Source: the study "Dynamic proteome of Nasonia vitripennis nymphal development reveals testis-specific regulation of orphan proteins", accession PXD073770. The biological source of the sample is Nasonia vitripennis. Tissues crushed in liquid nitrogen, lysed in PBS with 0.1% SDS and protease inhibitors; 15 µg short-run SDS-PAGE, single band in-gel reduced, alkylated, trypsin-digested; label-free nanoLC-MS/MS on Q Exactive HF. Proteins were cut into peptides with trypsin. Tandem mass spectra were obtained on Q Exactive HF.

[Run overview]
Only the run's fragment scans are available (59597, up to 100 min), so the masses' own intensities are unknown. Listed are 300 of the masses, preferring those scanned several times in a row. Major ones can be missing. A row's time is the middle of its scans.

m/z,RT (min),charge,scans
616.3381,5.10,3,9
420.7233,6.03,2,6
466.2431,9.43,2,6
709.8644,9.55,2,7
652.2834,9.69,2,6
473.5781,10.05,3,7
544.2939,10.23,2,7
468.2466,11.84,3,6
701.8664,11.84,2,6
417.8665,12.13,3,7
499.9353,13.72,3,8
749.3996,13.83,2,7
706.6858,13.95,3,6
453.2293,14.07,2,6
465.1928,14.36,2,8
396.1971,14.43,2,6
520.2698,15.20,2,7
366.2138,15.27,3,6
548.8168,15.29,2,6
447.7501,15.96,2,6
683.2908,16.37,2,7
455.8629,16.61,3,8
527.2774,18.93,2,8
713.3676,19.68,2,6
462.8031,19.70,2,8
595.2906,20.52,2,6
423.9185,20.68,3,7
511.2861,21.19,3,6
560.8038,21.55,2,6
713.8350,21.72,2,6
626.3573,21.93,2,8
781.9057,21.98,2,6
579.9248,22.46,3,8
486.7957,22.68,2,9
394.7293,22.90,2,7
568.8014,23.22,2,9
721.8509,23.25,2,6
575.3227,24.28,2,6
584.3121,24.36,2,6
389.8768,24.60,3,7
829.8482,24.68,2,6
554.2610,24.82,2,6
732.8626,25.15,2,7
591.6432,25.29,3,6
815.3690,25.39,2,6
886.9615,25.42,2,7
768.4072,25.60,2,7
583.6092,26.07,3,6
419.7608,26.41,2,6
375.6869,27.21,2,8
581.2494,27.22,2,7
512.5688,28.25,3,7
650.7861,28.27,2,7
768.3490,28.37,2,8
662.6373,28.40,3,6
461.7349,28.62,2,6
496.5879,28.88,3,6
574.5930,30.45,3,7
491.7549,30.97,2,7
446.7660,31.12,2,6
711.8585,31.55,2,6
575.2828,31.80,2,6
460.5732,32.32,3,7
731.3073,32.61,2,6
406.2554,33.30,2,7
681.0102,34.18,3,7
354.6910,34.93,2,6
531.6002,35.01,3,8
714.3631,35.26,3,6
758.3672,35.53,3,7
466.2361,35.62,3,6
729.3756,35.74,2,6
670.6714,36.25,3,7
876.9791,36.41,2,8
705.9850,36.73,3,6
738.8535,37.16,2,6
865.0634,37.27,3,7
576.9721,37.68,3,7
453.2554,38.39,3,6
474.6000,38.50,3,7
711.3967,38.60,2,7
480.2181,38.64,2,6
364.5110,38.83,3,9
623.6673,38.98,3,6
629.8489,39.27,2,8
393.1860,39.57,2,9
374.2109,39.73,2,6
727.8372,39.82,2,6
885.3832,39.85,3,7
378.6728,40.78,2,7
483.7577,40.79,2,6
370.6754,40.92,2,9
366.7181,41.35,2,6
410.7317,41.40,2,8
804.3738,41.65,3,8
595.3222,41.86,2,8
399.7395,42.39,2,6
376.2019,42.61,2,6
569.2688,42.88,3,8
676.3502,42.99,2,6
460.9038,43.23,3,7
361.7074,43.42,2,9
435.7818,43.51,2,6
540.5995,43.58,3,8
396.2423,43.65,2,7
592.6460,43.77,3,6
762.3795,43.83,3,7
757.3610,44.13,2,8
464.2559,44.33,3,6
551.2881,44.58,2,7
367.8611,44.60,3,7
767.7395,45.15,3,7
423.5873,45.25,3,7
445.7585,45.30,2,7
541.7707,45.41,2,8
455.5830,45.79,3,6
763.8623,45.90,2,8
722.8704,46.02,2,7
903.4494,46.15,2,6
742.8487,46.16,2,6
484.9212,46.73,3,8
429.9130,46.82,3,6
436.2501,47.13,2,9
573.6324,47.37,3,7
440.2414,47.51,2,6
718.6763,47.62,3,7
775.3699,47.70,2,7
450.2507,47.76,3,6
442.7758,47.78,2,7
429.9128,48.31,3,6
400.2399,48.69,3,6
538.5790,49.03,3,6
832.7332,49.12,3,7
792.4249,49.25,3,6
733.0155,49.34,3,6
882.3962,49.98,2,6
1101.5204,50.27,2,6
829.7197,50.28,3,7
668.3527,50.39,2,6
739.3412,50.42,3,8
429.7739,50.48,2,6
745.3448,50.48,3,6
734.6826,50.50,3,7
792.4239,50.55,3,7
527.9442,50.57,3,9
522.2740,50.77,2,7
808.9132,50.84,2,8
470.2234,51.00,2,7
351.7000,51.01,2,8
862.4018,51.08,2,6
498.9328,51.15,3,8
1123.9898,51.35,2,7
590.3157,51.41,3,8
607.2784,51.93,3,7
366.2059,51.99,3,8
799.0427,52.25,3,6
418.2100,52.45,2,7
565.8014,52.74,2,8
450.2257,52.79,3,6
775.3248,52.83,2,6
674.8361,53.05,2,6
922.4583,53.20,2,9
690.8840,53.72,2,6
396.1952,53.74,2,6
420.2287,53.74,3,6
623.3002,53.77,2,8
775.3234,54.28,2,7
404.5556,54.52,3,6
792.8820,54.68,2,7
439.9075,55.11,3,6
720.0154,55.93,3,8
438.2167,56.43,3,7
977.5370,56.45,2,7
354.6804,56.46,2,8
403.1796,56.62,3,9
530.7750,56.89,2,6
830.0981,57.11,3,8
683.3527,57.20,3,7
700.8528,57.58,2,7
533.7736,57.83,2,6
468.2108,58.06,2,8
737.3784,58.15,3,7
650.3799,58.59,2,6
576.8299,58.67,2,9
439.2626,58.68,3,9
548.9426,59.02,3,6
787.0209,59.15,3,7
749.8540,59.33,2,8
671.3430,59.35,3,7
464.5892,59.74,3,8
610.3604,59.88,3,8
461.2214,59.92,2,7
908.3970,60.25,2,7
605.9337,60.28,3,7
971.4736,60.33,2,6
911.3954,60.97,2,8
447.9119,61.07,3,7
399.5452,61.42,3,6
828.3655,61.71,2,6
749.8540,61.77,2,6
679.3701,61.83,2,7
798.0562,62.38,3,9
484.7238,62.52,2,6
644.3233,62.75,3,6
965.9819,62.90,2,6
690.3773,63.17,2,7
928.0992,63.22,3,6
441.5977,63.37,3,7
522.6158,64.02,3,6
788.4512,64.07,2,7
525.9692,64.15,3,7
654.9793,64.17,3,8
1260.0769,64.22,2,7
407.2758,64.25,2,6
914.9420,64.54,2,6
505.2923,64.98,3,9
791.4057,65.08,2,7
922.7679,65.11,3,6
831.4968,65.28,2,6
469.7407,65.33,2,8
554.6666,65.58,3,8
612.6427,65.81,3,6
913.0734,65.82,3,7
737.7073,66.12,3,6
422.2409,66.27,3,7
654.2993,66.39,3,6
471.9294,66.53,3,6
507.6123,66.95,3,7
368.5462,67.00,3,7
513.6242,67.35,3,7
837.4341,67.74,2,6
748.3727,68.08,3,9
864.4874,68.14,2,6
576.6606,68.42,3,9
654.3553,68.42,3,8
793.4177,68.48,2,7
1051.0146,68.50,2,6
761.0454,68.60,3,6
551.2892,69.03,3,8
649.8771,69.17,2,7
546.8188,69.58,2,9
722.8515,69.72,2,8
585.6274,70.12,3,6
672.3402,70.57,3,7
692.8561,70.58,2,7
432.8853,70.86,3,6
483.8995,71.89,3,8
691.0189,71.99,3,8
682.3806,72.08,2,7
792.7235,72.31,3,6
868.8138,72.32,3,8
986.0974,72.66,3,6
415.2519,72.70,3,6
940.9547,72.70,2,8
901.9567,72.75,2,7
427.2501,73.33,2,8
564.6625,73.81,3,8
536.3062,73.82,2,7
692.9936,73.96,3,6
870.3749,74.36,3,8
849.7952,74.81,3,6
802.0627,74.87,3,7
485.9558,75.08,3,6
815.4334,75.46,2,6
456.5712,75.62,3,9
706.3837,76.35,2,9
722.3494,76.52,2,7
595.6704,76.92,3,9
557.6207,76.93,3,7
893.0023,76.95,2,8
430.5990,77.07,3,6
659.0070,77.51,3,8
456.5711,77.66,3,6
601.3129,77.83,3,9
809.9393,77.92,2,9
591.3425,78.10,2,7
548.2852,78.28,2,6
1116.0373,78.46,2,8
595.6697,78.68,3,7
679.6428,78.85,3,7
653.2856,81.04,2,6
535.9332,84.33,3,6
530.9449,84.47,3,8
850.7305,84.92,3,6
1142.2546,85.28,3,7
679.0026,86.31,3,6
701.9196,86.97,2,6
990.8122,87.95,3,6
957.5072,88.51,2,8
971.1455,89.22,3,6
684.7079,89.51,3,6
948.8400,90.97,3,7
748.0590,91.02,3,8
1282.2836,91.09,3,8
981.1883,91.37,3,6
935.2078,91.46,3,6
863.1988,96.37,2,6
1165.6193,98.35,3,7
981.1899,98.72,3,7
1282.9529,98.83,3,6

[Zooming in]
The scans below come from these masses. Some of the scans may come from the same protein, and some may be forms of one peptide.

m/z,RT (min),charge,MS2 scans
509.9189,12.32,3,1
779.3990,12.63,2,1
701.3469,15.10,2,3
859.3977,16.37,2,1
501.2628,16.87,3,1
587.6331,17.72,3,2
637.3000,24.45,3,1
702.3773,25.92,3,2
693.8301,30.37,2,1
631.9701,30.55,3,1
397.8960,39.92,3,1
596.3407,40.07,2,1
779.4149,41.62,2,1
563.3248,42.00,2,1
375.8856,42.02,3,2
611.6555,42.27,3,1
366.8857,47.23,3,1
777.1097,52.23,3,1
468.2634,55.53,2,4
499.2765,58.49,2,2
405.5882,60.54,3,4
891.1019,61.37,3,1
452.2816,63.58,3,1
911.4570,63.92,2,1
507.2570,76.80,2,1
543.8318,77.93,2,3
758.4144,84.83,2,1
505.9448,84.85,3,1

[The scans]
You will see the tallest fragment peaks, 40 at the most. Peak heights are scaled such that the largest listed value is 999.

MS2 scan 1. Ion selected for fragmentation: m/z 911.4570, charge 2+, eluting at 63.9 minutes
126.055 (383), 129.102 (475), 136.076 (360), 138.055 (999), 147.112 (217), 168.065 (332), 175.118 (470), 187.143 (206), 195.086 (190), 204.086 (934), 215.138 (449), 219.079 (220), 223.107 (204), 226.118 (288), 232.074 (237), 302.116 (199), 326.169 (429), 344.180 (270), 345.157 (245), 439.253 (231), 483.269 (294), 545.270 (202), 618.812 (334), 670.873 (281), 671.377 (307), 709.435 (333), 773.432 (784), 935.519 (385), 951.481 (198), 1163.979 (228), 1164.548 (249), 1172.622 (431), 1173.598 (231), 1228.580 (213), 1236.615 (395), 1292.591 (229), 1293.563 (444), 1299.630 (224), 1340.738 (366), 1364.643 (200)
Likeliest peptide: not identified

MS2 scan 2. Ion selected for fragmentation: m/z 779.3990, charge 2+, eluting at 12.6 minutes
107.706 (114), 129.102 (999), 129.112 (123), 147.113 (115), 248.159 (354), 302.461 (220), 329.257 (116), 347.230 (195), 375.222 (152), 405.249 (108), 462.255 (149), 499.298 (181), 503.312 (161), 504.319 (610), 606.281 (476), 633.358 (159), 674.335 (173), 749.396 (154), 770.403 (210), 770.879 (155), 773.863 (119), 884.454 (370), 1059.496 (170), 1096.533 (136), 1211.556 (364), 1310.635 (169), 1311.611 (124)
Likeliest peptide: RVKDAAENPDDVTK
Certainty: secure
Assignments:
107.706 114 n/a
129.102 999 y1-18
129.112 123 a1
147.113 115 y1
248.159 354 y2
302.461 220 n/a
329.257 116 n/a
347.230 195 y3
375.222 152 n/a
405.249 108 n/a
462.255 149 y4
499.298 181 b4
503.312 161 n/a
504.319 610 n/a
606.281 476 b11(2+)
633.358 159 n/a
674.335 173 y6
749.396 154 n/a
770.403 210 b7
770.879 155 prec-17(2+)
773.863 119 n/a
884.454 370 b8
1059.496 170 y10
1096.533 136 b10
1211.556 364 b11
1310.635 169 b12
1311.611 124 n/a

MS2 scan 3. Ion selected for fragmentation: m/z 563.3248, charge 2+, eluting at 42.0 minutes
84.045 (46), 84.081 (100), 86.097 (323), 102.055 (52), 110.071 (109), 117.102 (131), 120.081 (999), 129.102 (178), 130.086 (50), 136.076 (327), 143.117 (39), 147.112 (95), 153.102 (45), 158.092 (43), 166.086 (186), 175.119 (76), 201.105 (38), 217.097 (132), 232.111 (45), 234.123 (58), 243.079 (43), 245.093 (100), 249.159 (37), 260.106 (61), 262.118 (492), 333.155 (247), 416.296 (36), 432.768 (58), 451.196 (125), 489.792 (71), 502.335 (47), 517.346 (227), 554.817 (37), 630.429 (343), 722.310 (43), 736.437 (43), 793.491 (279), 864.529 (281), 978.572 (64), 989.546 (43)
Likeliest peptide: FNAYITLRK
Certainty: secure
Assignments:
84.045 46 n/a
84.081 100 imm K-17
86.097 323 imm L/I
102.055 52 n/a
110.071 109 n/a
117.102 131 n/a
120.081 999 imm F
129.102 178 y1-18
130.086 50 y1-17
136.076 327 imm Y
143.117 39 n/a
147.112 95 y1
153.102 45 n/a
158.092 43 n/a
166.086 186 n/a
175.119 76 n/a
201.105 38 n/a
217.097 132 n/a
232.111 45 n/a
234.123 58 a2
243.079 43 n/a
245.093 100 b2-17
249.159 37 n/a
260.106 61 n/a
262.118 492 b2
333.155 247 b3
416.296 36 y3
432.768 58 y7(2+)
451.196 125 n/a
489.792 71 y8(2+)
502.335 47 n/a
517.346 227 y4
554.817 37 n/a
630.429 343 y5
722.310 43 n/a
736.437 43 n/a
793.491 279 y6
864.529 281 y7
978.572 64 y8
989.546 43 n/a

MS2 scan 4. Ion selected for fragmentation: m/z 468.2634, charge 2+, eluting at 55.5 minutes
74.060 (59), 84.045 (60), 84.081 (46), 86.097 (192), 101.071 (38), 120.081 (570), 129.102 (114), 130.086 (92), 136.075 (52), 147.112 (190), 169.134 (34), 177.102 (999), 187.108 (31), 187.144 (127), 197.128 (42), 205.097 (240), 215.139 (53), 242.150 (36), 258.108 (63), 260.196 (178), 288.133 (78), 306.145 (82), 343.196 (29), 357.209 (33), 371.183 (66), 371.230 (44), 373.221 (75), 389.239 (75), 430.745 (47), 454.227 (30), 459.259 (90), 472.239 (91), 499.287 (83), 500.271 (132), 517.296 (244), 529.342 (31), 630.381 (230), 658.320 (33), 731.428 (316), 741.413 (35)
Likeliest peptide: GFTLQELK
Certainty: secure
Assignments:
74.060 59 imm T
84.045 60 imm E-18
84.081 46 imm K-17
86.097 192 imm L/I
101.071 38 imm Q
120.081 570 imm F
129.102 114 y1-18
130.086 92 y1-17
136.075 52 n/a
147.112 190 y1
169.134 34 n/a
177.102 999 a2
187.108 31 n/a
187.144 127 internal TL-28
197.128 42 internal TL-18
205.097 240 b2
215.139 53 internal TL
242.150 36 internal LQ
258.108 63 internal QE
260.196 178 y2
288.133 78 b3-18
306.145 82 b3
343.196 29 internal TLQ
357.209 33 y6-18(2+)
371.183 66 n/a
371.230 44 y3-18
373.221 75 n/a
389.239 75 y3
430.745 47 y7-18(2+)
454.227 30 n/a
459.259 90 prec-18(2+)
472.239 91 internal TLQE
499.287 83 y4-18
500.271 132 y4-17
517.296 244 y4
529.342 31 n/a
630.381 230 y5
658.320 33 b6-18
731.428 316 y6
741.413 35 n/a

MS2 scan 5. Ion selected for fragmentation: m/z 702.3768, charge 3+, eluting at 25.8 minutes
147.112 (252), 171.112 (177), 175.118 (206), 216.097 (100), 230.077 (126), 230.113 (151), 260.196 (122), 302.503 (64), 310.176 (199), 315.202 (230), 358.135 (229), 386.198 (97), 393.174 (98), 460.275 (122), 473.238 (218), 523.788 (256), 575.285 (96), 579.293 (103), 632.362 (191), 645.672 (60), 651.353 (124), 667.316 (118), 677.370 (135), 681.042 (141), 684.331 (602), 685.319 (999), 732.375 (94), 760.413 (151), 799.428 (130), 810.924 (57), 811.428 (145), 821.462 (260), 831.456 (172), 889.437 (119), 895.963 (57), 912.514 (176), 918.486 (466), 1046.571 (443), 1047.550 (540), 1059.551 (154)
Likeliest peptide: VASQVKGEIM[+15.9949]PQGLHQAPAK
Certainty: secure
Assignments:
147.112 252 y1
171.112 177 b2
175.118 206 n/a
216.097 100 n/a
230.077 126 n/a
230.113 151 n/a
260.196 122 n/a
302.503 64 n/a
310.176 199 n/a
315.202 230 y3
358.135 229 n/a
386.198 97 b4
393.174 98 n/a
460.275 122 n/a
473.238 218 n/a
523.788 256 y10(2+)
575.285 96 n/a
579.293 103 n/a
632.362 191 n/a
645.672 60 y18(3+)
651.353 124 y6
667.316 118 n/a
677.370 135 n/a
681.042 141 prec-64(3+)
684.331 602 n/a
685.319 999 n/a
732.375 94 n/a
760.413 151 n/a
799.428 130 b8
810.924 57 y15(2+)
811.428 145 n/a
821.462 260 y8
831.456 172 n/a
889.437 119 n/a
895.963 57 b17(2+)
912.514 176 b9
918.486 466 n/a
1046.571 443 y10
1047.550 540 n/a
1059.551 154 b10

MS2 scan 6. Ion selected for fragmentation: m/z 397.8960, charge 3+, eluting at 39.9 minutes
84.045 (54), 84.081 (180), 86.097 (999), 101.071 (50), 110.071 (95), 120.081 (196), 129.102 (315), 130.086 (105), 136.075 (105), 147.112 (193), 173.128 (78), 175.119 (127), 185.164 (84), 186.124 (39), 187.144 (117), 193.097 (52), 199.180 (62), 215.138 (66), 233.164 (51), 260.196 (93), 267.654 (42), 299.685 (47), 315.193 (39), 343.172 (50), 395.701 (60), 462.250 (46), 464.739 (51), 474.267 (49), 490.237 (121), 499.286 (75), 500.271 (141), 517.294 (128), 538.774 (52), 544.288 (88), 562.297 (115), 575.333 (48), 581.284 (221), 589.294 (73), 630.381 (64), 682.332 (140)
Compared with scan 4, the neutral mass is about 256.15 Da heavier. The peaks in common include that scan's y1, y2, y4 and y5. Moved by the same mass: scan 4's b3 to 562.297 (b6 here).
Likeliest peptide: AGKGFTLQELK
Certainty: probable
Assignments:
84.045 54 imm E-18
84.081 180 imm K-17
86.097 999 imm L/I
101.071 50 a2
110.071 95 n/a
120.081 196 b3-18(2+)
129.102 315 y1-18
130.086 105 y1-17
136.075 105 n/a
147.112 193 y1
173.128 78 n/a
175.119 127 n/a
185.164 84 n/a
186.124 39 internal GK
187.144 117 internal TL-28
193.097 52 n/a
199.180 62 n/a
215.138 66 internal TL
233.164 51 n/a
260.196 93 y2
267.654 42 n/a
299.685 47 n/a
315.193 39 n/a
343.172 50 n/a
395.701 60 n/a
462.250 46 n/a
464.739 51 n/a
474.267 49 n/a
490.237 121 n/a
499.286 75 y4-18
500.271 141 y4-17
517.294 128 y4
538.774 52 n/a
544.288 88 b6-18
562.297 115 b6
575.333 48 n/a
581.284 221 n/a
589.294 73 n/a
630.381 64 y5
682.332 140 n/a

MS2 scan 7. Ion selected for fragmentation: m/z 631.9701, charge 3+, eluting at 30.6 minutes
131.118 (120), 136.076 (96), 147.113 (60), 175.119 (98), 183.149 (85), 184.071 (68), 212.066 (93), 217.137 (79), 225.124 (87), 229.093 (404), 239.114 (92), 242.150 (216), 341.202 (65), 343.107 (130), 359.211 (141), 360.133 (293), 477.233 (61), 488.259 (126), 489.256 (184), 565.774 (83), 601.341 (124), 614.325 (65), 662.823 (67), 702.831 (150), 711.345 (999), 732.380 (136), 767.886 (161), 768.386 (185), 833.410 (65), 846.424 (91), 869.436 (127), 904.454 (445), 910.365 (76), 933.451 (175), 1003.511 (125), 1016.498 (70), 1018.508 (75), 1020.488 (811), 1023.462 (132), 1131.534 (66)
Likeliest peptide: NNMIPNGHFHKDWQR
Certainty: secure
Assignments:
131.118 120 n/a
136.076 96 n/a
147.113 60 n/a
175.119 98 y1
183.149 85 n/a
184.071 68 n/a
212.066 93 b2-17
217.137 79 n/a
225.124 87 n/a
229.093 404 b2
239.114 92 n/a
242.150 216 n/a
341.202 65 n/a
343.107 130 b3-17
359.211 141 n/a
360.133 293 b3
477.233 61 n/a
488.259 126 n/a
489.256 184 y3
565.774 83 n/a
601.341 124 n/a
614.325 65 n/a
662.823 67 y10(2+)
702.831 150 y11-17(2+)
711.345 999 y11(2+)
732.380 136 y5
767.886 161 y12(2+)
768.386 185 y12(2+)+i
833.410 65 y13(2+)
846.424 91 n/a
869.436 127 y6
904.454 445 n/a
910.365 76 n/a
933.451 175 n/a
1003.511 125 n/a
1016.498 70 y7
1018.508 75 n/a
1020.488 811 n/a
1023.462 132 n/a
1131.534 66 n/a

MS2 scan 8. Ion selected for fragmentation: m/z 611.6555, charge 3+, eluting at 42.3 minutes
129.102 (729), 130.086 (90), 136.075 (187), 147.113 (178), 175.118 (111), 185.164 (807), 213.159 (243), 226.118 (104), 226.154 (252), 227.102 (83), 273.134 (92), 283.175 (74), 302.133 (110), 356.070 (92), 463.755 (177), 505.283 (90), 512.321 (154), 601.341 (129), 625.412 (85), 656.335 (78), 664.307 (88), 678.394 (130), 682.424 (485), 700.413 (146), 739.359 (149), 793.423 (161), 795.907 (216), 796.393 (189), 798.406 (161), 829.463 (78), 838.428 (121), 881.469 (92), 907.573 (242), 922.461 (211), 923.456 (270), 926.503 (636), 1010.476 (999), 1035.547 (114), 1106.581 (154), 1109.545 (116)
Likeliest peptide: KNPTNTAALEDFDRIK
Certainty: secure
Assignments:
129.102 729 y1-18
130.086 90 y1-17
136.075 187 n/a
147.113 178 y1
175.118 111 n/a
185.164 807 n/a
213.159 243 n/a
226.118 104 b2-17
226.154 252 n/a
227.102 83 n/a
273.134 92 n/a
283.175 74 n/a
302.133 110 n/a
356.070 92 n/a
463.755 177 n/a
505.283 90 n/a
512.321 154 n/a
601.341 129 n/a
625.412 85 n/a
656.335 78 b6
664.307 88 n/a
678.394 130 y5
682.424 485 n/a
700.413 146 n/a
739.359 149 n/a
793.423 161 y6
795.907 216 y14(2+)
796.393 189 n/a
798.406 161 b8
829.463 78 n/a
838.428 121 n/a
881.469 92 n/a
907.573 242 n/a
922.461 211 y7
923.456 270 n/a
926.503 636 n/a
1010.476 999 n/a
1035.547 114 y8
1106.581 154 y9
1109.545 116 n/a
Probably mixed in: RLLELGPKPEVAQQVR, 3+, precursor 611.70. Ions: y1 175.118, b4 512.321, y5 601.341, b6 682.424, y6 700.413, b8 907.573, y8 926.503

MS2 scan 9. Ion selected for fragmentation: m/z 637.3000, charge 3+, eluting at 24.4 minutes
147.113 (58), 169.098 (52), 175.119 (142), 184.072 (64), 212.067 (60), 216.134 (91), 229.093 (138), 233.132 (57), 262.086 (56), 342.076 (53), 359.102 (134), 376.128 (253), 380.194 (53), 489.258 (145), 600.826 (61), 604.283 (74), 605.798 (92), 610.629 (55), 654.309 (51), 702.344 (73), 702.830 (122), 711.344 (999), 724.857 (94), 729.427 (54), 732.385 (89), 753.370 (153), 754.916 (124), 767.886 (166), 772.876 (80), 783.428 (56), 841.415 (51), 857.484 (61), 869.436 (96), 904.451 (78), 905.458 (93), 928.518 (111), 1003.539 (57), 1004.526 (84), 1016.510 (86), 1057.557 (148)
Relative to scan 7, this peptide measures about 15.99 Da heavier. Shared peaks include scan 7's b2, y1, y3, y5, y6, y7, y11(2+) and y12(2+). Moved by the same mass: that scan's b3 to 376.128.
Likeliest peptide: NNM[+15.9949]IPNGHFHKDWQR
Certainty: secure
Assignments:
147.113 58 n/a
169.098 52 n/a
175.119 142 y1
184.072 64 n/a
212.067 60 b2-17
216.134 91 n/a
229.093 138 b2
233.132 57 n/a
262.086 56 internal NM[+15.9949]
342.076 53 n/a
359.102 134 b3-17
376.128 253 b3
380.194 53 n/a
489.258 145 y3
600.826 61 n/a
604.283 74 y4
605.798 92 y9(2+)
610.629 55 n/a
654.309 51 y10-17(2+)
702.344 73 y11-18(2+)
702.830 122 y11-17(2+)
711.344 999 y11(2+)
724.857 94 n/a
729.427 54 n/a
732.385 89 y5
753.370 153 n/a
754.916 124 n/a
767.886 166 y12(2+)
772.876 80 n/a
783.428 56 n/a
841.415 51 n/a
857.484 61 n/a
869.436 96 y6
904.451 78 n/a
905.458 93 n/a
928.518 111 n/a
1003.539 57 n/a
1004.526 84 n/a
1016.510 86 y7
1057.557 148 n/a

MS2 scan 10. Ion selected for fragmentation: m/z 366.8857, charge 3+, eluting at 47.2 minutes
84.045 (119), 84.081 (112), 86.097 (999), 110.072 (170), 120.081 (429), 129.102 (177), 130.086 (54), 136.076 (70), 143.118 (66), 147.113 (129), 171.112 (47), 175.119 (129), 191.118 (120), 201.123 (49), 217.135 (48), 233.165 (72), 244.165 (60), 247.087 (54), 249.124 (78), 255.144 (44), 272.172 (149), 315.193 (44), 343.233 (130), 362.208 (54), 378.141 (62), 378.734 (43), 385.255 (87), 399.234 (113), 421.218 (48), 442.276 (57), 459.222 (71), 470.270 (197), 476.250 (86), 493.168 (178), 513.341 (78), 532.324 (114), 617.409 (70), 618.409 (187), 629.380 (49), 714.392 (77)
Likeliest peptide: RIEAPFIPR
Certainty: secure
Assignments:
84.045 119 imm E-18
84.081 112 n/a
86.097 999 imm L/I
110.072 170 n/a
120.081 429 imm F
129.102 177 n/a
130.086 54 n/a
136.076 70 n/a
143.118 66 n/a
147.113 129 n/a
171.112 47 n/a
175.119 129 y1
191.118 120 b3-18(2+)
201.123 49 n/a
217.135 48 n/a
233.165 72 n/a
244.165 60 n/a
247.087 54 n/a
249.124 78 n/a
255.144 44 y2-17
272.172 149 y2
315.193 44 y5(2+)
343.233 130 n/a
362.208 54 n/a
378.141 62 n/a
378.734 43 n/a
385.255 87 y3
399.234 113 b3
421.218 48 n/a
442.276 57 a4
459.222 71 n/a
470.270 197 b4
476.250 86 n/a
493.168 178 n/a
513.341 78 n/a
532.324 114 y4
617.409 70 n/a
618.409 187 n/a
629.380 49 y5
714.392 77 b6

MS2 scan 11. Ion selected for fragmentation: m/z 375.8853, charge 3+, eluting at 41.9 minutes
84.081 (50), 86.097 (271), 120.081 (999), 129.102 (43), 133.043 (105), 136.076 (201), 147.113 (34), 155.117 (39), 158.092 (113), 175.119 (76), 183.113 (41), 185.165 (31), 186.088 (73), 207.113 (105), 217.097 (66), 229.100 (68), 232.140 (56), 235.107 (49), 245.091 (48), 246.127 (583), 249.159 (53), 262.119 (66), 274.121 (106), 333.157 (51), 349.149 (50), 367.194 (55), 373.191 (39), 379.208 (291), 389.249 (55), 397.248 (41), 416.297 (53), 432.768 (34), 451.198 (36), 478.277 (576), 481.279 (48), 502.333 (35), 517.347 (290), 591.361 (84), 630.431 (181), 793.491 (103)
The same neutral mass as scan 3, in a different charge state and at about the same time. Shared peaks include that scan's b2, b3, y1, y3, y4, y5, y6 and y7(2+).
Likeliest peptide: FNAYITLRK
Certainty: secure
Assignments:
84.081 50 imm K-17
86.097 271 imm L/I
120.081 999 imm F
129.102 43 y1-18
133.043 105 n/a
136.076 201 imm Y
147.113 34 y1
155.117 39 n/a
158.092 113 internal NA-28
175.119 76 n/a
183.113 41 n/a
185.165 31 n/a
186.088 73 internal NA
207.113 105 internal AY-28
217.097 66 n/a
229.100 68 n/a
232.140 56 n/a
235.107 49 internal AY
245.091 48 b2-17
246.127 583 n/a
249.159 53 n/a
262.119 66 b2
274.121 106 n/a
333.157 51 b3
349.149 50 internal NAY
367.194 55 n/a
373.191 39 n/a
379.208 291 n/a
389.249 55 n/a
397.248 41 y6(2+)
416.297 53 y3
432.768 34 y7(2+)
451.198 36 n/a
478.277 576 n/a
481.279 48 y8-17(2+)
502.333 35 n/a
517.347 290 y4
591.361 84 n/a
630.431 181 y5
793.491 103 y6

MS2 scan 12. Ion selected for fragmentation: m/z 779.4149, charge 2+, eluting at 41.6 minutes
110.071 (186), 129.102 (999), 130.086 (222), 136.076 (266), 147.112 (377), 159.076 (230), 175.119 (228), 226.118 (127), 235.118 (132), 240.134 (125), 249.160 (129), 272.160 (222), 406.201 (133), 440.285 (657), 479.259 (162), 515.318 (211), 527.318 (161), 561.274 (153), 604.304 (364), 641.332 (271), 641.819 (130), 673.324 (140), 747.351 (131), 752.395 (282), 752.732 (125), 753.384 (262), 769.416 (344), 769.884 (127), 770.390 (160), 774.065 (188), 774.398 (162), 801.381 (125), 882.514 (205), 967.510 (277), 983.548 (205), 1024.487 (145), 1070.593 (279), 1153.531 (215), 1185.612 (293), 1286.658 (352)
Likeliest peptide: SALTDSTIQNSPPVK
Certainty: probable
Assignments:
110.071 186 n/a
129.102 999 y1-18
130.086 222 y1-17
136.076 266 n/a
147.112 377 y1
159.076 230 b2
175.119 228 n/a
226.118 127 n/a
235.118 132 n/a
240.134 125 n/a
249.160 129 n/a
272.160 222 b3
406.201 133 n/a
440.285 657 y4
479.259 162 n/a
515.318 211 n/a
527.318 161 y5
561.274 153 n/a
604.304 364 n/a
641.332 271 n/a
641.819 130 n/a
673.324 140 n/a
747.351 131 n/a
752.395 282 y7-17
752.732 125 n/a
753.384 262 n/a
769.416 344 y7
769.884 127 n/a
770.390 160 n/a
774.065 188 n/a
774.398 162 n/a
801.381 125 n/a
882.514 205 y8
967.510 277 n/a
983.548 205 y9
1024.487 145 n/a
1070.593 279 y10
1153.531 215 n/a
1185.612 293 y11
1286.658 352 y12

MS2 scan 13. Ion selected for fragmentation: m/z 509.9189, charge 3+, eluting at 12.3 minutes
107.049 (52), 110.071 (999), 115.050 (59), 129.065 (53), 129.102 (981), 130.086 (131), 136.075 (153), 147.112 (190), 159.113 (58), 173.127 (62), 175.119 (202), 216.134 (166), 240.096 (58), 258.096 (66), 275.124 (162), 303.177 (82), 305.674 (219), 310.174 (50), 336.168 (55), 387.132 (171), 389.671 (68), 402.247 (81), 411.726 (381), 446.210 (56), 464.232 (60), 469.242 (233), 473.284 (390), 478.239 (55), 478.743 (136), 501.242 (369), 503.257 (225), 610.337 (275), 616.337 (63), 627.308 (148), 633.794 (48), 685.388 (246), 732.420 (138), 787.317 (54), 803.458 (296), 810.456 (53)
Likeliest peptide: HHNEAESLHAVQR
Certainty: secure
Assignments:
107.049 52 n/a
110.071 999 imm H
115.050 59 n/a
129.065 53 n/a
129.102 981 n/a
130.086 131 n/a
136.075 153 n/a
147.112 190 n/a
159.113 58 n/a
173.127 62 n/a
175.119 202 y1
216.134 166 n/a
240.096 58 n/a
258.096 66 n/a
275.124 162 b2
303.177 82 y2
305.674 219 y5(2+)
310.174 50 n/a
336.168 55 n/a
387.132 171 n/a
389.671 68 n/a
402.247 81 y3
411.726 381 n/a
446.210 56 n/a
464.232 60 y12(3+)
469.242 233 n/a
473.284 390 y4
478.239 55 n/a
478.743 136 n/a
501.242 369 n/a
503.257 225 n/a
610.337 275 y5
616.337 63 n/a
627.308 148 y11(2+)
633.794 48 n/a
685.388 246 n/a
732.420 138 n/a
787.317 54 b7-18
803.458 296 n/a
810.456 53 y7

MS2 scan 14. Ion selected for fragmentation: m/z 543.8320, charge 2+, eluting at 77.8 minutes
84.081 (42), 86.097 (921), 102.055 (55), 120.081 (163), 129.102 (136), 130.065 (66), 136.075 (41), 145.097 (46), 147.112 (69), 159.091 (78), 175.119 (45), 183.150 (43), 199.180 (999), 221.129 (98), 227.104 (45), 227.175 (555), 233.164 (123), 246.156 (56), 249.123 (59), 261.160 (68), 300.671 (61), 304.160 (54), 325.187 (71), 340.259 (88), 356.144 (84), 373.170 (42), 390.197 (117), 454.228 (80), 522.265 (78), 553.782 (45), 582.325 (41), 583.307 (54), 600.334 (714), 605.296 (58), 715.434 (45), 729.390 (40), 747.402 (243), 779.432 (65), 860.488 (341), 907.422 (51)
Likeliest peptide: LILFPLNEK
Certainty: secure
Assignments:
84.081 42 imm K-17
86.097 921 imm L/I
102.055 55 imm E
120.081 163 imm F
129.102 136 y1-18
130.065 66 n/a
136.075 41 n/a
145.097 46 n/a
147.112 69 y1
159.091 78 n/a
175.119 45 n/a
183.150 43 n/a
199.180 999 a2
221.129 98 n/a
227.104 45 n/a
227.175 555 b2
233.164 123 internal LF-28
246.156 56 n/a
249.123 59 n/a
261.160 68 internal LF
300.671 61 y5(2+)
304.160 54 n/a
325.187 71 internal PLN
340.259 88 b3
356.144 84 n/a
373.170 42 y3-17
390.197 117 y3
454.228 80 internal PLNE
522.265 78 n/a
553.782 45 n/a
582.325 41 y5-18
583.307 54 y5-17
600.334 714 y5
605.296 58 n/a
715.434 45 n/a
729.390 40 y6-18
747.402 243 y6
779.432 65 n/a
860.488 341 y7
907.422 51 n/a

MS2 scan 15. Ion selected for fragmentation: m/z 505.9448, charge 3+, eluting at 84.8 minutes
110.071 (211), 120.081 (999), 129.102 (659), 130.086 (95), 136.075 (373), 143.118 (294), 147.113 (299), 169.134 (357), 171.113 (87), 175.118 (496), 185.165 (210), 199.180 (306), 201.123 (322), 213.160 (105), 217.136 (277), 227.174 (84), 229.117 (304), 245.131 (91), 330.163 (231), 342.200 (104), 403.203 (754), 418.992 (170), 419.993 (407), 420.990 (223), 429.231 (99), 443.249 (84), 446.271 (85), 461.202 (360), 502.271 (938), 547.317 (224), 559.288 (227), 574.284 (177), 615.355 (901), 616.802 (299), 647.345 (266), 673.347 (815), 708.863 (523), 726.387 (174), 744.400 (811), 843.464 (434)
Likeliest peptide: LMTDLVVELVNNR
Certainty: secure
Assignments:
110.071 211 n/a
120.081 999 n/a
129.102 659 n/a
130.086 95 n/a
136.075 373 n/a
143.118 294 n/a
147.113 299 n/a
169.134 357 n/a
171.113 87 n/a
175.118 496 y1
185.165 210 internal LV-28
199.180 306 n/a
201.123 322 internal DL-28
213.160 105 internal LV
217.136 277 a2
227.174 84 n/a
229.117 304 internal DL
245.131 91 b2
330.163 231 internal TDL
342.200 104 internal VEL
403.203 754 y3
418.992 170 n/a
419.993 407 n/a
420.990 223 n/a
429.231 99 internal TDLV
443.249 84 n/a
446.271 85 n/a
461.202 360 b4
502.271 938 y4
547.317 224 n/a
559.288 227 n/a
574.284 177 b5
615.355 901 y5
616.802 299 n/a
647.345 266 n/a
673.347 815 n/a
708.863 523 n/a
726.387 174 y6-18
744.400 811 y6
843.464 434 y7

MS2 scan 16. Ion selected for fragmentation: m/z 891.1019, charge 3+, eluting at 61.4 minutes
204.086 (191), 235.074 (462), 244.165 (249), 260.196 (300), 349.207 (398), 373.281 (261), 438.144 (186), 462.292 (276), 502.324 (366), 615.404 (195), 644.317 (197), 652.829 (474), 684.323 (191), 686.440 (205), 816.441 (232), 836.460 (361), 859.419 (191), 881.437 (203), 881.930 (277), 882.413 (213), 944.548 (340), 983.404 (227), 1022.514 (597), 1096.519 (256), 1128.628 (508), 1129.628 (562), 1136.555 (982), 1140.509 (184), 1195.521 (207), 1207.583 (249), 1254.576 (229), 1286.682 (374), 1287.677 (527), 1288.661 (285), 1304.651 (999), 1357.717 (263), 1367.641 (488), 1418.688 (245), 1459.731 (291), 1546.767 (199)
Likeliest peptide: IKQEFGINC[+57.0215]YNPANGETC[+57.0215]IITTK
Certainty: probable
Assignments:
204.086 191 n/a
235.074 462 n/a
244.165 249 n/a
260.196 300 n/a
349.207 398 y3
373.281 261 n/a
438.144 186 internal NC[+57.0215]Y
462.292 276 y4
502.324 366 n/a
615.404 195 n/a
644.317 197 y12-17(2+)
652.829 474 y12(2+)
684.323 191 b11(2+)
686.440 205 n/a
816.441 232 n/a
836.460 361 y7
859.419 191 n/a
881.437 203 n/a
881.930 277 n/a
882.413 213 n/a
944.548 340 n/a
983.404 227 n/a
1022.514 597 y9
1096.519 256 n/a
1128.628 508 n/a
1129.628 562 n/a
1136.555 982 y10
1140.509 184 n/a
1195.521 207 n/a
1207.583 249 y11
1254.576 229 b22-17(2+)
1286.682 374 n/a
1287.677 527 n/a
1288.661 285 n/a
1304.651 999 y12
1357.717 263 n/a
1367.641 488 b11
1418.688 245 y13
1459.731 291 n/a
1546.767 199 n/a

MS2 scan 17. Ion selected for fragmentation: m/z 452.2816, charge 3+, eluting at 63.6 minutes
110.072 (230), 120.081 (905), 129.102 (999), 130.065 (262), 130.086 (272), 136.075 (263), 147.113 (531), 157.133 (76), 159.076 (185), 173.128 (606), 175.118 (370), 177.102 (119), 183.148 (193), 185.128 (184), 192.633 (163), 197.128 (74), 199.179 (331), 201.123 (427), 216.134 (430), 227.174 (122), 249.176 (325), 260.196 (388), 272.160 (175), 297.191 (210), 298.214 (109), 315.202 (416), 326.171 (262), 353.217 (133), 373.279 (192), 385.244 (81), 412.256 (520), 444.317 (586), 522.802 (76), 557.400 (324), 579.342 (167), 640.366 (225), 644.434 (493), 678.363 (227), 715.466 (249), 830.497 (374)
Likeliest peptide: SKVPIDASLALLK
Certainty: secure
Assignments:
110.072 230 n/a
120.081 905 n/a
129.102 999 y1-18
130.065 262 n/a
130.086 272 y1-17
136.075 263 n/a
147.113 531 y1
157.133 76 internal LA-28
159.076 185 internal AS
173.128 606 internal SL-28
175.118 370 n/a
177.102 119 n/a
183.148 193 n/a
185.128 184 internal LA
192.633 163 n/a
197.128 74 internal VP
199.179 331 internal LL-28
201.123 427 internal SL
216.134 430 b2
227.174 122 internal LL
249.176 325 n/a
260.196 388 y2
272.160 175 internal ASL
297.191 210 b3-18
298.214 109 internal LAL
315.202 416 b3
326.171 262 internal PID
353.217 133 n/a
373.279 192 y3
385.244 81 internal SLAL
412.256 520 b4
444.317 586 y4
522.802 76 n/a
557.400 324 y5
579.342 167 n/a
640.366 225 b6
644.434 493 y6
678.363 227 n/a
715.466 249 y7
830.497 374 y8

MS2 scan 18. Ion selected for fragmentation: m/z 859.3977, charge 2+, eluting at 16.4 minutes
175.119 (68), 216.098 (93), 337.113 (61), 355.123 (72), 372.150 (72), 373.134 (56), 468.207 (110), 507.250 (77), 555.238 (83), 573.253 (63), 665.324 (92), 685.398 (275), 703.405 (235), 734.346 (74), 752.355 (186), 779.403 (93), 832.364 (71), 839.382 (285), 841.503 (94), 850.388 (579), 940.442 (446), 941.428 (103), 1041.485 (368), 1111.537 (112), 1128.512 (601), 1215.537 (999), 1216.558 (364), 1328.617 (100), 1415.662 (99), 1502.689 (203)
Likeliest peptide: QSSSLSSTTSSSASASSR
Certainty: secure
Assignments:
175.119 68 y1
216.098 93 b2
337.113 61 n/a
355.123 72 n/a
372.150 72 b4-18
373.134 56 b4-17
468.207 110 n/a
507.250 77 y5
555.238 83 n/a
573.253 63 b6-17
665.324 92 y7
685.398 275 n/a
703.405 235 n/a
734.346 74 y8-18
752.355 186 y8
779.403 93 n/a
832.364 71 n/a
839.382 285 y9
841.503 94 n/a
850.388 579 prec-18(2+)
940.442 446 y10
941.428 103 n/a
1041.485 368 y11
1111.537 112 n/a
1128.512 601 y12
1215.537 999 y13
1216.558 364 n/a
1328.617 100 y14
1415.662 99 y15
1502.689 203 y16

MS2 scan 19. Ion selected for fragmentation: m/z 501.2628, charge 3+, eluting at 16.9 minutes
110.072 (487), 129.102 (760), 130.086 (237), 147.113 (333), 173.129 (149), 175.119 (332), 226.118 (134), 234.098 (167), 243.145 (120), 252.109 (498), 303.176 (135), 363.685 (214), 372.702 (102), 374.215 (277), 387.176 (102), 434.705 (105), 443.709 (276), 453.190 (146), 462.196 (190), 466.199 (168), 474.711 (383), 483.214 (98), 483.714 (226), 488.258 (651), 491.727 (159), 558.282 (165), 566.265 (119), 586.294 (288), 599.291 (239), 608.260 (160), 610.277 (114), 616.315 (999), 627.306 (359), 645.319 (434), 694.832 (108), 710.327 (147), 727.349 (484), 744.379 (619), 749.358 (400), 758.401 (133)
Likeliest peptide: NKSVESLQQNAQR
Certainty: secure
Assignments:
110.072 487 n/a
129.102 760 n/a
130.086 237 n/a
147.113 333 n/a
173.129 149 n/a
175.119 332 y1
226.118 134 b2-17
234.098 167 n/a
243.145 120 b2
252.109 498 n/a
303.176 135 y2
363.685 214 n/a
372.702 102 n/a
374.215 277 y3
387.176 102 n/a
434.705 105 n/a
443.709 276 n/a
453.190 146 n/a
462.196 190 n/a
466.199 168 n/a
474.711 383 n/a
483.214 98 n/a
483.714 226 n/a
488.258 651 y4
491.727 159 n/a
558.282 165 b5
566.265 119 n/a
586.294 288 n/a
599.291 239 y5-17
608.260 160 n/a
610.277 114 n/a
616.315 999 y5
627.306 359 b6-18
645.319 434 b6
694.832 108 n/a
710.327 147 n/a
727.349 484 y6-17
744.379 619 y6
749.358 400 n/a
758.401 133 b7

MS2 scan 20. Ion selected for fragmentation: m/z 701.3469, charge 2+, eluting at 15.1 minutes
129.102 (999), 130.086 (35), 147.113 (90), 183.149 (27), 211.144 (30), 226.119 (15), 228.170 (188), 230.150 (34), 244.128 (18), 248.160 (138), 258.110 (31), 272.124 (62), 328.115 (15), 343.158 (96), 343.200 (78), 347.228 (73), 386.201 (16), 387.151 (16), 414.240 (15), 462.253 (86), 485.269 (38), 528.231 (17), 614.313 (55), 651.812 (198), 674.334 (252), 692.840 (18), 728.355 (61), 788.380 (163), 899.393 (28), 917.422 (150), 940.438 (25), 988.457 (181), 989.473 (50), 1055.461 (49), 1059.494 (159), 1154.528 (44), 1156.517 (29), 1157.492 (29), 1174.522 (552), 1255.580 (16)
Relative to scan 2, the neutral mass is about 156.10 Da lighter. Recurring here: that scan's y1, y2, y3, y4, y6 and y10. Shifted by that mass: that scan's b4 to 343.200 (b3 here), b7 to 614.313 (b6 here), b8 to 728.355 (b7 here), b10 to 940.438 (b9 here), b11 to 1055.461 (b10 here).
Likeliest peptide: VKDAAENPDDVTK
Certainty: secure
Assignments:
129.102 999 y1-18
130.086 35 y1-17
147.113 90 y1
183.149 27 n/a
211.144 30 b2-17
226.119 15 n/a
228.170 188 b2
230.150 34 y2-18
244.128 18 internal KD
248.160 138 y2
258.110 31 internal DAA
272.124 62 internal AAE
328.115 15 internal PDD
343.158 96 n/a
343.200 78 b3
347.228 73 y3
386.201 16 internal KDAA
387.151 16 internal DAAE
414.240 15 n/a
462.253 86 y4
485.269 38 b5
528.231 17 b10(2+)
614.313 55 b6
651.812 198 y12(2+)
674.334 252 y6
692.840 18 prec-17(2+)
728.355 61 b7
788.380 163 y7
899.393 28 n/a
917.422 150 y8
940.438 25 b9
988.457 181 y9
989.473 50 n/a
1055.461 49 b10
1059.494 159 y10
1154.528 44 b11
1156.517 29 y11-18
1157.492 29 y11-17
1174.522 552 y11
1255.580 16 b12

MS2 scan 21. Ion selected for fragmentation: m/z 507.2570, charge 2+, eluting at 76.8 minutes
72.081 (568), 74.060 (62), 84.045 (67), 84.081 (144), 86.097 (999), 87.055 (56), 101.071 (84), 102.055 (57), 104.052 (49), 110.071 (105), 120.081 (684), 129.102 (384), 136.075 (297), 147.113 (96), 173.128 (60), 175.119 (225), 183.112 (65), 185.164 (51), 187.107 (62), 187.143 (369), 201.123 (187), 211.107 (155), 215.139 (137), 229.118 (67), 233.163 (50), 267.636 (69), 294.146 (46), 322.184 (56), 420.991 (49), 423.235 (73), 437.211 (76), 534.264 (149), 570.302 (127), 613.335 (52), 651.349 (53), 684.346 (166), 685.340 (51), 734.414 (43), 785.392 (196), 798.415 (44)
Likeliest peptide: [+42.0106]-SVTNFTFR
Certainty: secure
Assignments:
72.081 568 imm V
74.060 62 imm T
84.045 67 n/a
84.081 144 n/a
86.097 999 n/a
87.055 56 imm N
101.071 84 n/a
102.055 57 a1
104.052 49 n/a
110.071 105 n/a
120.081 684 imm F
129.102 384 n/a
136.075 297 n/a
147.113 96 n/a
173.128 60 n/a
175.119 225 y1
183.112 65 n/a
185.164 51 n/a
187.107 62 n/a
187.143 369 n/a
201.123 187 a2
211.107 155 b2-18
215.139 137 n/a
229.118 67 b2
233.163 50 n/a
267.636 69 n/a
294.146 46 n/a
322.184 56 y2
420.991 49 n/a
423.235 73 y3
437.211 76 n/a
534.264 149 n/a
570.302 127 y4
613.335 52 n/a
651.349 53 n/a
684.346 166 y5
685.340 51 n/a
734.414 43 n/a
785.392 196 y6
798.415 44 n/a

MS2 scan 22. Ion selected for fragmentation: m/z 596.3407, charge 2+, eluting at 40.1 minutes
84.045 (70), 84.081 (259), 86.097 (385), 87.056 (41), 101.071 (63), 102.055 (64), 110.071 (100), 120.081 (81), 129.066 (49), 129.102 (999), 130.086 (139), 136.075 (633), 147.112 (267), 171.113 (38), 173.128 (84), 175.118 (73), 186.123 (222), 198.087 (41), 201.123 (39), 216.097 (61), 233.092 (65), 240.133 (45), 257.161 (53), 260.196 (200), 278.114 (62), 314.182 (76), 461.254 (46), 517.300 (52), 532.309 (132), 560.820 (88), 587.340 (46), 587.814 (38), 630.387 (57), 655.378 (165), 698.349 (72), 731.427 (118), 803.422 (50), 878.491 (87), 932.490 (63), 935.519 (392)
Same neutral mass as scan 6, at another charge and at about the same time. The peaks in common include scan 6's y1, y2, y4 and y5.
Likeliest peptide: AGKGFTLQELK
Certainty: secure
Assignments:
84.045 70 imm E-18
84.081 259 imm K-17
86.097 385 imm L/I
87.056 41 n/a
101.071 63 a2
102.055 64 imm E
110.071 100 n/a
120.081 81 imm F
129.066 49 b2
129.102 999 y1-18
130.086 139 y1-17
136.075 633 n/a
147.112 267 y1
171.113 38 n/a
173.128 84 n/a
175.118 73 n/a
186.123 222 internal GK
198.087 41 n/a
201.123 39 n/a
216.097 61 n/a
233.092 65 n/a
240.133 45 b3-17
257.161 53 b3
260.196 200 y2
278.114 62 n/a
314.182 76 b4
461.254 46 b5
517.300 52 y4
532.309 132 y9(2+)
560.820 88 y10(2+)
587.340 46 prec-18(2+)
587.814 38 n/a
630.387 57 y5
655.378 165 n/a
698.349 72 n/a
731.427 118 y6
803.422 50 n/a
878.491 87 y7
932.490 63 b9
935.519 392 y8

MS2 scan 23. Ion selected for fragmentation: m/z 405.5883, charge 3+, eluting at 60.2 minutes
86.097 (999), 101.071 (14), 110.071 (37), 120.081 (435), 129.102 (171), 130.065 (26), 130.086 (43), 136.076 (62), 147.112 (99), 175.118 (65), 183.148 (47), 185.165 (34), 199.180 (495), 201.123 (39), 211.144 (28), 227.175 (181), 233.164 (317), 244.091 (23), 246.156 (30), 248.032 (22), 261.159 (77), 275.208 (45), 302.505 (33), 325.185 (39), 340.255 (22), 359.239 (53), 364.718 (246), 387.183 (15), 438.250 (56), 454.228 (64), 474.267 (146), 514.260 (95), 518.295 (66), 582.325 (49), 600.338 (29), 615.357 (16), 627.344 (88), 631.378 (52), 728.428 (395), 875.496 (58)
Relative to scan 14, this peptide measures about 128.09 Da heavier. Shared peaks include that scan's b2, b3 and y1. Shifted by that mass, divided by the ion's charge: that scan's y3 to 518.295 (y4 here), y5 to 728.428 (y6 here), y5(2+) to 364.718 (y6(2+) here), y6 to 875.496 (y7 here).
Likeliest peptide: LILFPLNEKK
Certainty: secure
Assignments:
86.097 999 imm L/I
101.071 14 n/a
110.071 37 n/a
120.081 435 imm F
129.102 171 y1-18
130.065 26 n/a
130.086 43 y1-17
136.076 62 n/a
147.112 99 y1
175.118 65 n/a
183.148 47 internal PL-28
185.165 34 n/a
199.180 495 a2
201.123 39 n/a
211.144 28 internal PL
227.175 181 b2
233.164 317 internal LF-28
244.091 23 internal NE
246.156 30 n/a
248.032 22 n/a
261.159 77 internal LF
275.208 45 y2
302.505 33 n/a
325.185 39 internal PLN
340.255 22 b3
359.239 53 n/a
364.718 246 y6(2+)
387.183 15 n/a
438.250 56 y7(2+)
454.228 64 internal PLNE
474.267 146 n/a
514.260 95 n/a
518.295 66 y4
582.325 49 internal PLNEK
600.338 29 n/a
615.357 16 n/a
627.344 88 n/a
631.378 52 y5
728.428 395 y6
875.496 58 y7

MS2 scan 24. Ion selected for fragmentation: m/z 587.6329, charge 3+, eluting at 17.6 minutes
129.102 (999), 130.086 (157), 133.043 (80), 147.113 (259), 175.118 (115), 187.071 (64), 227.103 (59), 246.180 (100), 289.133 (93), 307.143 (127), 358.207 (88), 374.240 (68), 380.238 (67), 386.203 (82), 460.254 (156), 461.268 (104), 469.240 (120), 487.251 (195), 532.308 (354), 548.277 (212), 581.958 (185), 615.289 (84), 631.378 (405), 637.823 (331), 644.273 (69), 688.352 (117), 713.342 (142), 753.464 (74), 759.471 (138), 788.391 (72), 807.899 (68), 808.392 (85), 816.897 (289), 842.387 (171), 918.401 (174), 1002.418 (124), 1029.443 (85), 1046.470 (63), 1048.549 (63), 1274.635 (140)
Likeliest peptide: KGEATPEEC[+57.0215]KVASQVK
Certainty: secure
Assignments:
129.102 999 y1-18
130.086 157 y1-17
133.043 80 imm C(cam)
147.113 259 y1
175.118 115 n/a
187.071 64 internal GE
227.103 59 internal PE
246.180 100 y2
289.133 93 internal C[+57.0215]K
307.143 127 n/a
358.207 88 a4
374.240 68 y3
380.238 67 y7(2+)
386.203 82 b4
460.254 156 y8(2+)
461.268 104 y4
469.240 120 b5-18
487.251 195 b5
532.308 354 y5
548.277 212 n/a
581.958 185 prec-17(3+)
615.289 84 b11(2+)
631.378 405 y6
637.823 331 y11(2+)
644.273 69 internal PEEC[+57.0215]K
688.352 117 y12(2+)
713.342 142 b7
753.464 74 n/a
759.471 138 y7
788.391 72 y14(2+)
807.899 68 b15(2+)
808.392 85 y15-17(2+)
816.897 289 y15(2+)
842.387 171 b8
918.401 174 n/a
1002.418 124 b9
1029.443 85 n/a
1046.470 63 n/a
1048.549 63 y9
1274.635 140 y11

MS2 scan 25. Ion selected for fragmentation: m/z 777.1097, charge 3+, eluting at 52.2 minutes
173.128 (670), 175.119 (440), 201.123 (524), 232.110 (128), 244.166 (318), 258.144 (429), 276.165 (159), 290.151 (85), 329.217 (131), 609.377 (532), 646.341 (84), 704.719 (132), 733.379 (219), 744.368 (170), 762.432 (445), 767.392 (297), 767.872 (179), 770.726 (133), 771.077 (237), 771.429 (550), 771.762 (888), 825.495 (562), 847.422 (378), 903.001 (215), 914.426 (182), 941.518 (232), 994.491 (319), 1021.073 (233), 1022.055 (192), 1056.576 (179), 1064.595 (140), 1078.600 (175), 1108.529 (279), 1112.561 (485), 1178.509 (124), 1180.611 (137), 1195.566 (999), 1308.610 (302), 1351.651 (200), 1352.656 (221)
Likeliest peptide: TVAPRPVNLLRPVVHC[+57.0215]PTFR
Certainty: probable
Assignments:
173.128 670 a2
175.119 440 y1
201.123 524 b2
232.110 128 n/a
244.166 318 a3
258.144 429 n/a
276.165 159 n/a
290.151 85 n/a
329.217 131 n/a
609.377 532 b11(2+)
646.341 84 n/a
704.719 132 n/a
733.379 219 n/a
744.368 170 n/a
762.432 445 n/a
767.392 297 n/a
767.872 179 n/a
770.726 133 n/a
771.077 237 n/a
771.429 550 prec-17(3+)
771.762 888 prec-17(3+)+i
825.495 562 b15(2+)
847.422 378 n/a
903.001 215 y15(2+)
914.426 182 n/a
941.518 232 n/a
994.491 319 n/a
1021.073 233 y17-17(2+)
1022.055 192 n/a
1056.576 179 y18-17(2+)
1064.595 140 n/a
1078.600 175 n/a
1108.529 279 n/a
1112.561 485 y9
1178.509 124 n/a
1180.611 137 n/a
1195.566 999 n/a
1308.610 302 n/a
1351.651 200 n/a
1352.656 221 n/a

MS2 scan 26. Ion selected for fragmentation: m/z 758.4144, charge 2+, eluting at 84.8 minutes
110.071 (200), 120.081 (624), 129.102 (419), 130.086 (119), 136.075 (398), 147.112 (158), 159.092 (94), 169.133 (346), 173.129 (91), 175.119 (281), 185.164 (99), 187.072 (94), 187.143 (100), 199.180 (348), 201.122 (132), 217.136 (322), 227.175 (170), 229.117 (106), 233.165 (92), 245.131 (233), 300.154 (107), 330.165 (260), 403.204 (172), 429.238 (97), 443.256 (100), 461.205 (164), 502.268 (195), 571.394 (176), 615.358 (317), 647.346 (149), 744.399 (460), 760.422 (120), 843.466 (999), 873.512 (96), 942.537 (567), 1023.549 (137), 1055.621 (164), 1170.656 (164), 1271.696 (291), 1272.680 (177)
Same neutral mass as scan 15, in a different charge state and at about the same time. The peaks in common include that scan's b2, b4, y1, y3, y4, y5, y6 and y7.
Likeliest peptide: LMTDLVVELVNNR
Certainty: secure
Assignments:
110.071 200 n/a
120.081 624 n/a
129.102 419 n/a
130.086 119 n/a
136.075 398 n/a
147.112 158 n/a
159.092 94 n/a
169.133 346 n/a
173.129 91 n/a
175.119 281 y1
185.164 99 n/a
187.072 94 n/a
187.143 100 n/a
199.180 348 n/a
201.122 132 internal DL-28
217.136 322 a2
227.175 170 n/a
229.117 106 internal DL
233.165 92 n/a
245.131 233 b2
300.154 107 n/a
330.165 260 internal TDL
403.204 172 y3
429.238 97 n/a
443.256 100 n/a
461.205 164 b4
502.268 195 y4
571.394 176 n/a
615.358 317 y5
647.346 149 n/a
744.399 460 y6
760.422 120 n/a
843.466 999 y7
873.512 96 n/a
942.537 567 y8
1023.549 137 n/a
1055.621 164 y9
1170.656 164 y10
1271.696 291 y11
1272.680 177 n/a

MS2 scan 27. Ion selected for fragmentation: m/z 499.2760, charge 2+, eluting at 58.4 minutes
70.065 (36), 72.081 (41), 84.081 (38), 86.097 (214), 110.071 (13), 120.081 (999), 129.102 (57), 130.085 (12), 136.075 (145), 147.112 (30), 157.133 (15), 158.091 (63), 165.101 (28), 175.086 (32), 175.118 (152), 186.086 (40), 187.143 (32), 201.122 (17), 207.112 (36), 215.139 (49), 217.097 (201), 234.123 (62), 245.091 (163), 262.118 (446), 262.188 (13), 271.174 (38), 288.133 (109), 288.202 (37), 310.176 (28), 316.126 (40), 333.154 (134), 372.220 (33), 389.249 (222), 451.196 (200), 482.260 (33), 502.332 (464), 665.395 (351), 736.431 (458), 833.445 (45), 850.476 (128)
Relative to scan 11, the neutral mass is about 128.10 Da lighter. Shared peaks include scan 11's b2 and b3. Moved by the same mass: that scan's y3 to 288.202 (y2 here), y4 to 389.249 (y3 here), y5 to 502.332 (y4 here), y6 to 665.395 (y5 here).
Likeliest peptide: FNAYITLR
Certainty: secure
Assignments:
70.065 36 n/a
72.081 41 n/a
84.081 38 n/a
86.097 214 imm L/I
110.071 13 n/a
120.081 999 imm F
129.102 57 n/a
130.085 12 n/a
136.075 145 imm Y
147.112 30 n/a
157.133 15 n/a
158.091 63 y1-17
165.101 28 n/a
175.086 32 n/a
175.118 152 y1
186.086 40 internal NA
187.143 32 internal IT-28
201.122 17 n/a
207.112 36 n/a
215.139 49 internal IT
217.097 201 n/a
234.123 62 a2
245.091 163 b2-17
262.118 446 b2
262.188 13 n/a
271.174 38 y2-17
288.133 109 n/a
288.202 37 y2
310.176 28 n/a
316.126 40 b3-17
333.154 134 b3
372.220 33 y3-17
389.249 222 y3
451.196 200 n/a
482.260 33 n/a
502.332 464 y4
665.395 351 y5
736.431 458 y6
833.445 45 y7-17
850.476 128 y7

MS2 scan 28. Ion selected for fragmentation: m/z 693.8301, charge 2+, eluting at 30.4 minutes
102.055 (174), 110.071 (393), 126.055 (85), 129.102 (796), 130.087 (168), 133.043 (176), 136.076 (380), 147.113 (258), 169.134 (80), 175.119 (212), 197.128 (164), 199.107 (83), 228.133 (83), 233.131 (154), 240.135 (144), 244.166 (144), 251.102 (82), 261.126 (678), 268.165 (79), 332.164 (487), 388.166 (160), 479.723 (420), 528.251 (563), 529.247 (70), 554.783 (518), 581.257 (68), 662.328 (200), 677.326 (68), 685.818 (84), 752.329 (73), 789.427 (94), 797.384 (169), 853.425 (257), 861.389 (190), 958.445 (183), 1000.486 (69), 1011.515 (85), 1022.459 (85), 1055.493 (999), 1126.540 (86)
Likeliest peptide: M[+15.9949]LAPPPAGAEC[+57.0215]TR
Certainty: probable
Assignments:
102.055 174 imm E
110.071 393 n/a
126.055 85 n/a
129.102 796 n/a
130.087 168 n/a
133.043 176 imm C(cam)
136.076 380 n/a
147.113 258 n/a
169.134 80 n/a
175.119 212 y1
197.128 164 b2-64
199.107 83 n/a
228.133 83 n/a
233.131 154 a2
240.135 144 n/a
244.166 144 n/a
251.102 82 n/a
261.126 678 b2
268.165 79 b3-64
332.164 487 b3
388.166 160 n/a
479.723 420 y9(2+)
528.251 563 y10(2+)
529.247 70 n/a
554.783 518 n/a
581.257 68 n/a
662.328 200 n/a
677.326 68 n/a
685.818 84 n/a
752.329 73 n/a
789.427 94 n/a
797.384 169 n/a
853.425 257 n/a
861.389 190 y8
958.445 183 y9
1000.486 69 n/a
1011.515 85 n/a
1022.459 85 n/a
1055.493 999 y10
1126.540 86 y11

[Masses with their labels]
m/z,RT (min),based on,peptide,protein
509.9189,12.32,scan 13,HHNEAESLHAVQR,Ankyrin repeat domain-containing protein 12 (A0A7M7Q231)
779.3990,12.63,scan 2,RVKDAAENPDDVTK,60S ribosomal protein L13 (K7IV97)
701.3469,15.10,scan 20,VKDAAENPDDVTK,60S ribosomal protein L13 (K7IV97)
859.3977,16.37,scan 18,QSSSLSSTTSSSASASSR,Ankyrin repeat domain-containing protein 12 (A0A7M7Q231)
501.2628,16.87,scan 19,NKSVESLQQNAQR,60S ribosomal protein L13 (K7IV97)
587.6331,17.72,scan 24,KGEATPEEC[+57.0215]KVASQVK,60S ribosomal protein L13 (K7IV97)
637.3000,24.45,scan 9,NNM[+15.9949]IPNGHFHKDWQR,60S ribosomal protein L13 (K7IV97)
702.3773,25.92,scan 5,VASQVKGEIM[+15.9949]PQGLHQAPAK,60S ribosomal protein L13 (K7IV97)
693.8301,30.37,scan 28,M[+15.9949]LAPPPAGAEC[+57.0215]TR,CHK kinase-like domain-containing protein (A0A7M7GAM1)
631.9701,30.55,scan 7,NNMIPNGHFHKDWQR,60S ribosomal protein L13 (K7IV97)
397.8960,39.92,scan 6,AGKGFTLQELK,60S ribosomal protein L13 (K7IV97)
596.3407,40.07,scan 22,AGKGFTLQELK,60S ribosomal protein L13 (K7IV97)
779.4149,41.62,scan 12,SALTDSTIQNSPPVK,Ankyrin repeat domain-containing protein 12 (A0A7M7Q231)
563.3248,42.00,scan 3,FNAYITLRK,60S ribosomal protein L13 (K7IV97)
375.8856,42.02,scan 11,FNAYITLRK,60S ribosomal protein L13 (K7IV97)
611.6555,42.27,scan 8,KNPTNTAALEDFDRIK,cAMP-dependent protein kinase (A0A7M6UG35)
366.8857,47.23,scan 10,RIEAPFIPR,cAMP-dependent protein kinase (A0A7M6UG35)
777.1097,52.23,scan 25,TVAPRPVNLLRPVVHC[+57.0215]PTFR,60S ribosomal protein L13 (K7IV97)
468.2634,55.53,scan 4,GFTLQELK,60S ribosomal protein L13 (K7IV97)
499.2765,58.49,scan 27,FNAYITLR,60S ribosomal protein L13 (K7IV97)
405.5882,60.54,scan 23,LILFPLNEKK,60S ribosomal protein L13 (K7IV97)
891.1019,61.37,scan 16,IKQEFGINC[+57.0215]YNPANGETC[+57.0215]IITTK,Integrator complex subunit 11 (A0A7M7GFM2)
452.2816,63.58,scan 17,SKVPIDASLALLK,Integrator complex subunit 11 (A0A7M7GFM2)
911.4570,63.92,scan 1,unlabelled,-
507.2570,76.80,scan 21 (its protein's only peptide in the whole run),[+42.0106]-SVTNFTFR,N-acetylneuraminate lyase (A0A7M7G623) (rests on one peptide)
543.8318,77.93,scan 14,LILFPLNEK,60S ribosomal protein L13 (K7IV97)
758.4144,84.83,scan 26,LMTDLVVELVNNR,CHK kinase-like domain-containing protein (A0A7M7GAM1)
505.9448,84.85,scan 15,LMTDLVVELVNNR,CHK kinase-like domain-containing protein (A0A7M7GAM1)

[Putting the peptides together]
- Scans 2, 3, 4, 5, 6, 7, 9, 11, 14, 19, 20, 22, 23, 24, 25 and 27: 13 peptides of 60S ribosomal protein L13 (100116342, K7IV97). These scans cover residues 5-19, 44-63, 70-80, 102-114, 122-131, 134-163, 176-184 and 198-211 of its 220 residues.
- Scans 8 and 10: 2 peptides of cAMP-dependent protein kinase (A0A7M6UG35). These scans cover residues 35-50 and 312-320 of its 353 residues.
- Scans 12, 13 and 18: 3 peptides of Ankyrin repeat domain-containing protein 12 (A0A7M7Q231). These scans cover residues 862-894 and 1178-1190 of its 1230 residues.
- Scans 15, 26 and 28: 2 peptides of CHK kinase-like domain-containing protein (A0A7M7GAM1). These scans cover residues 403-428 of its 430 residues.
- Scans 16 and 17: 2 peptides of Integrator complex subunit 11 (100115203, A0A7M7GFM2). These scans cover residues 427-462 of its 595 residues.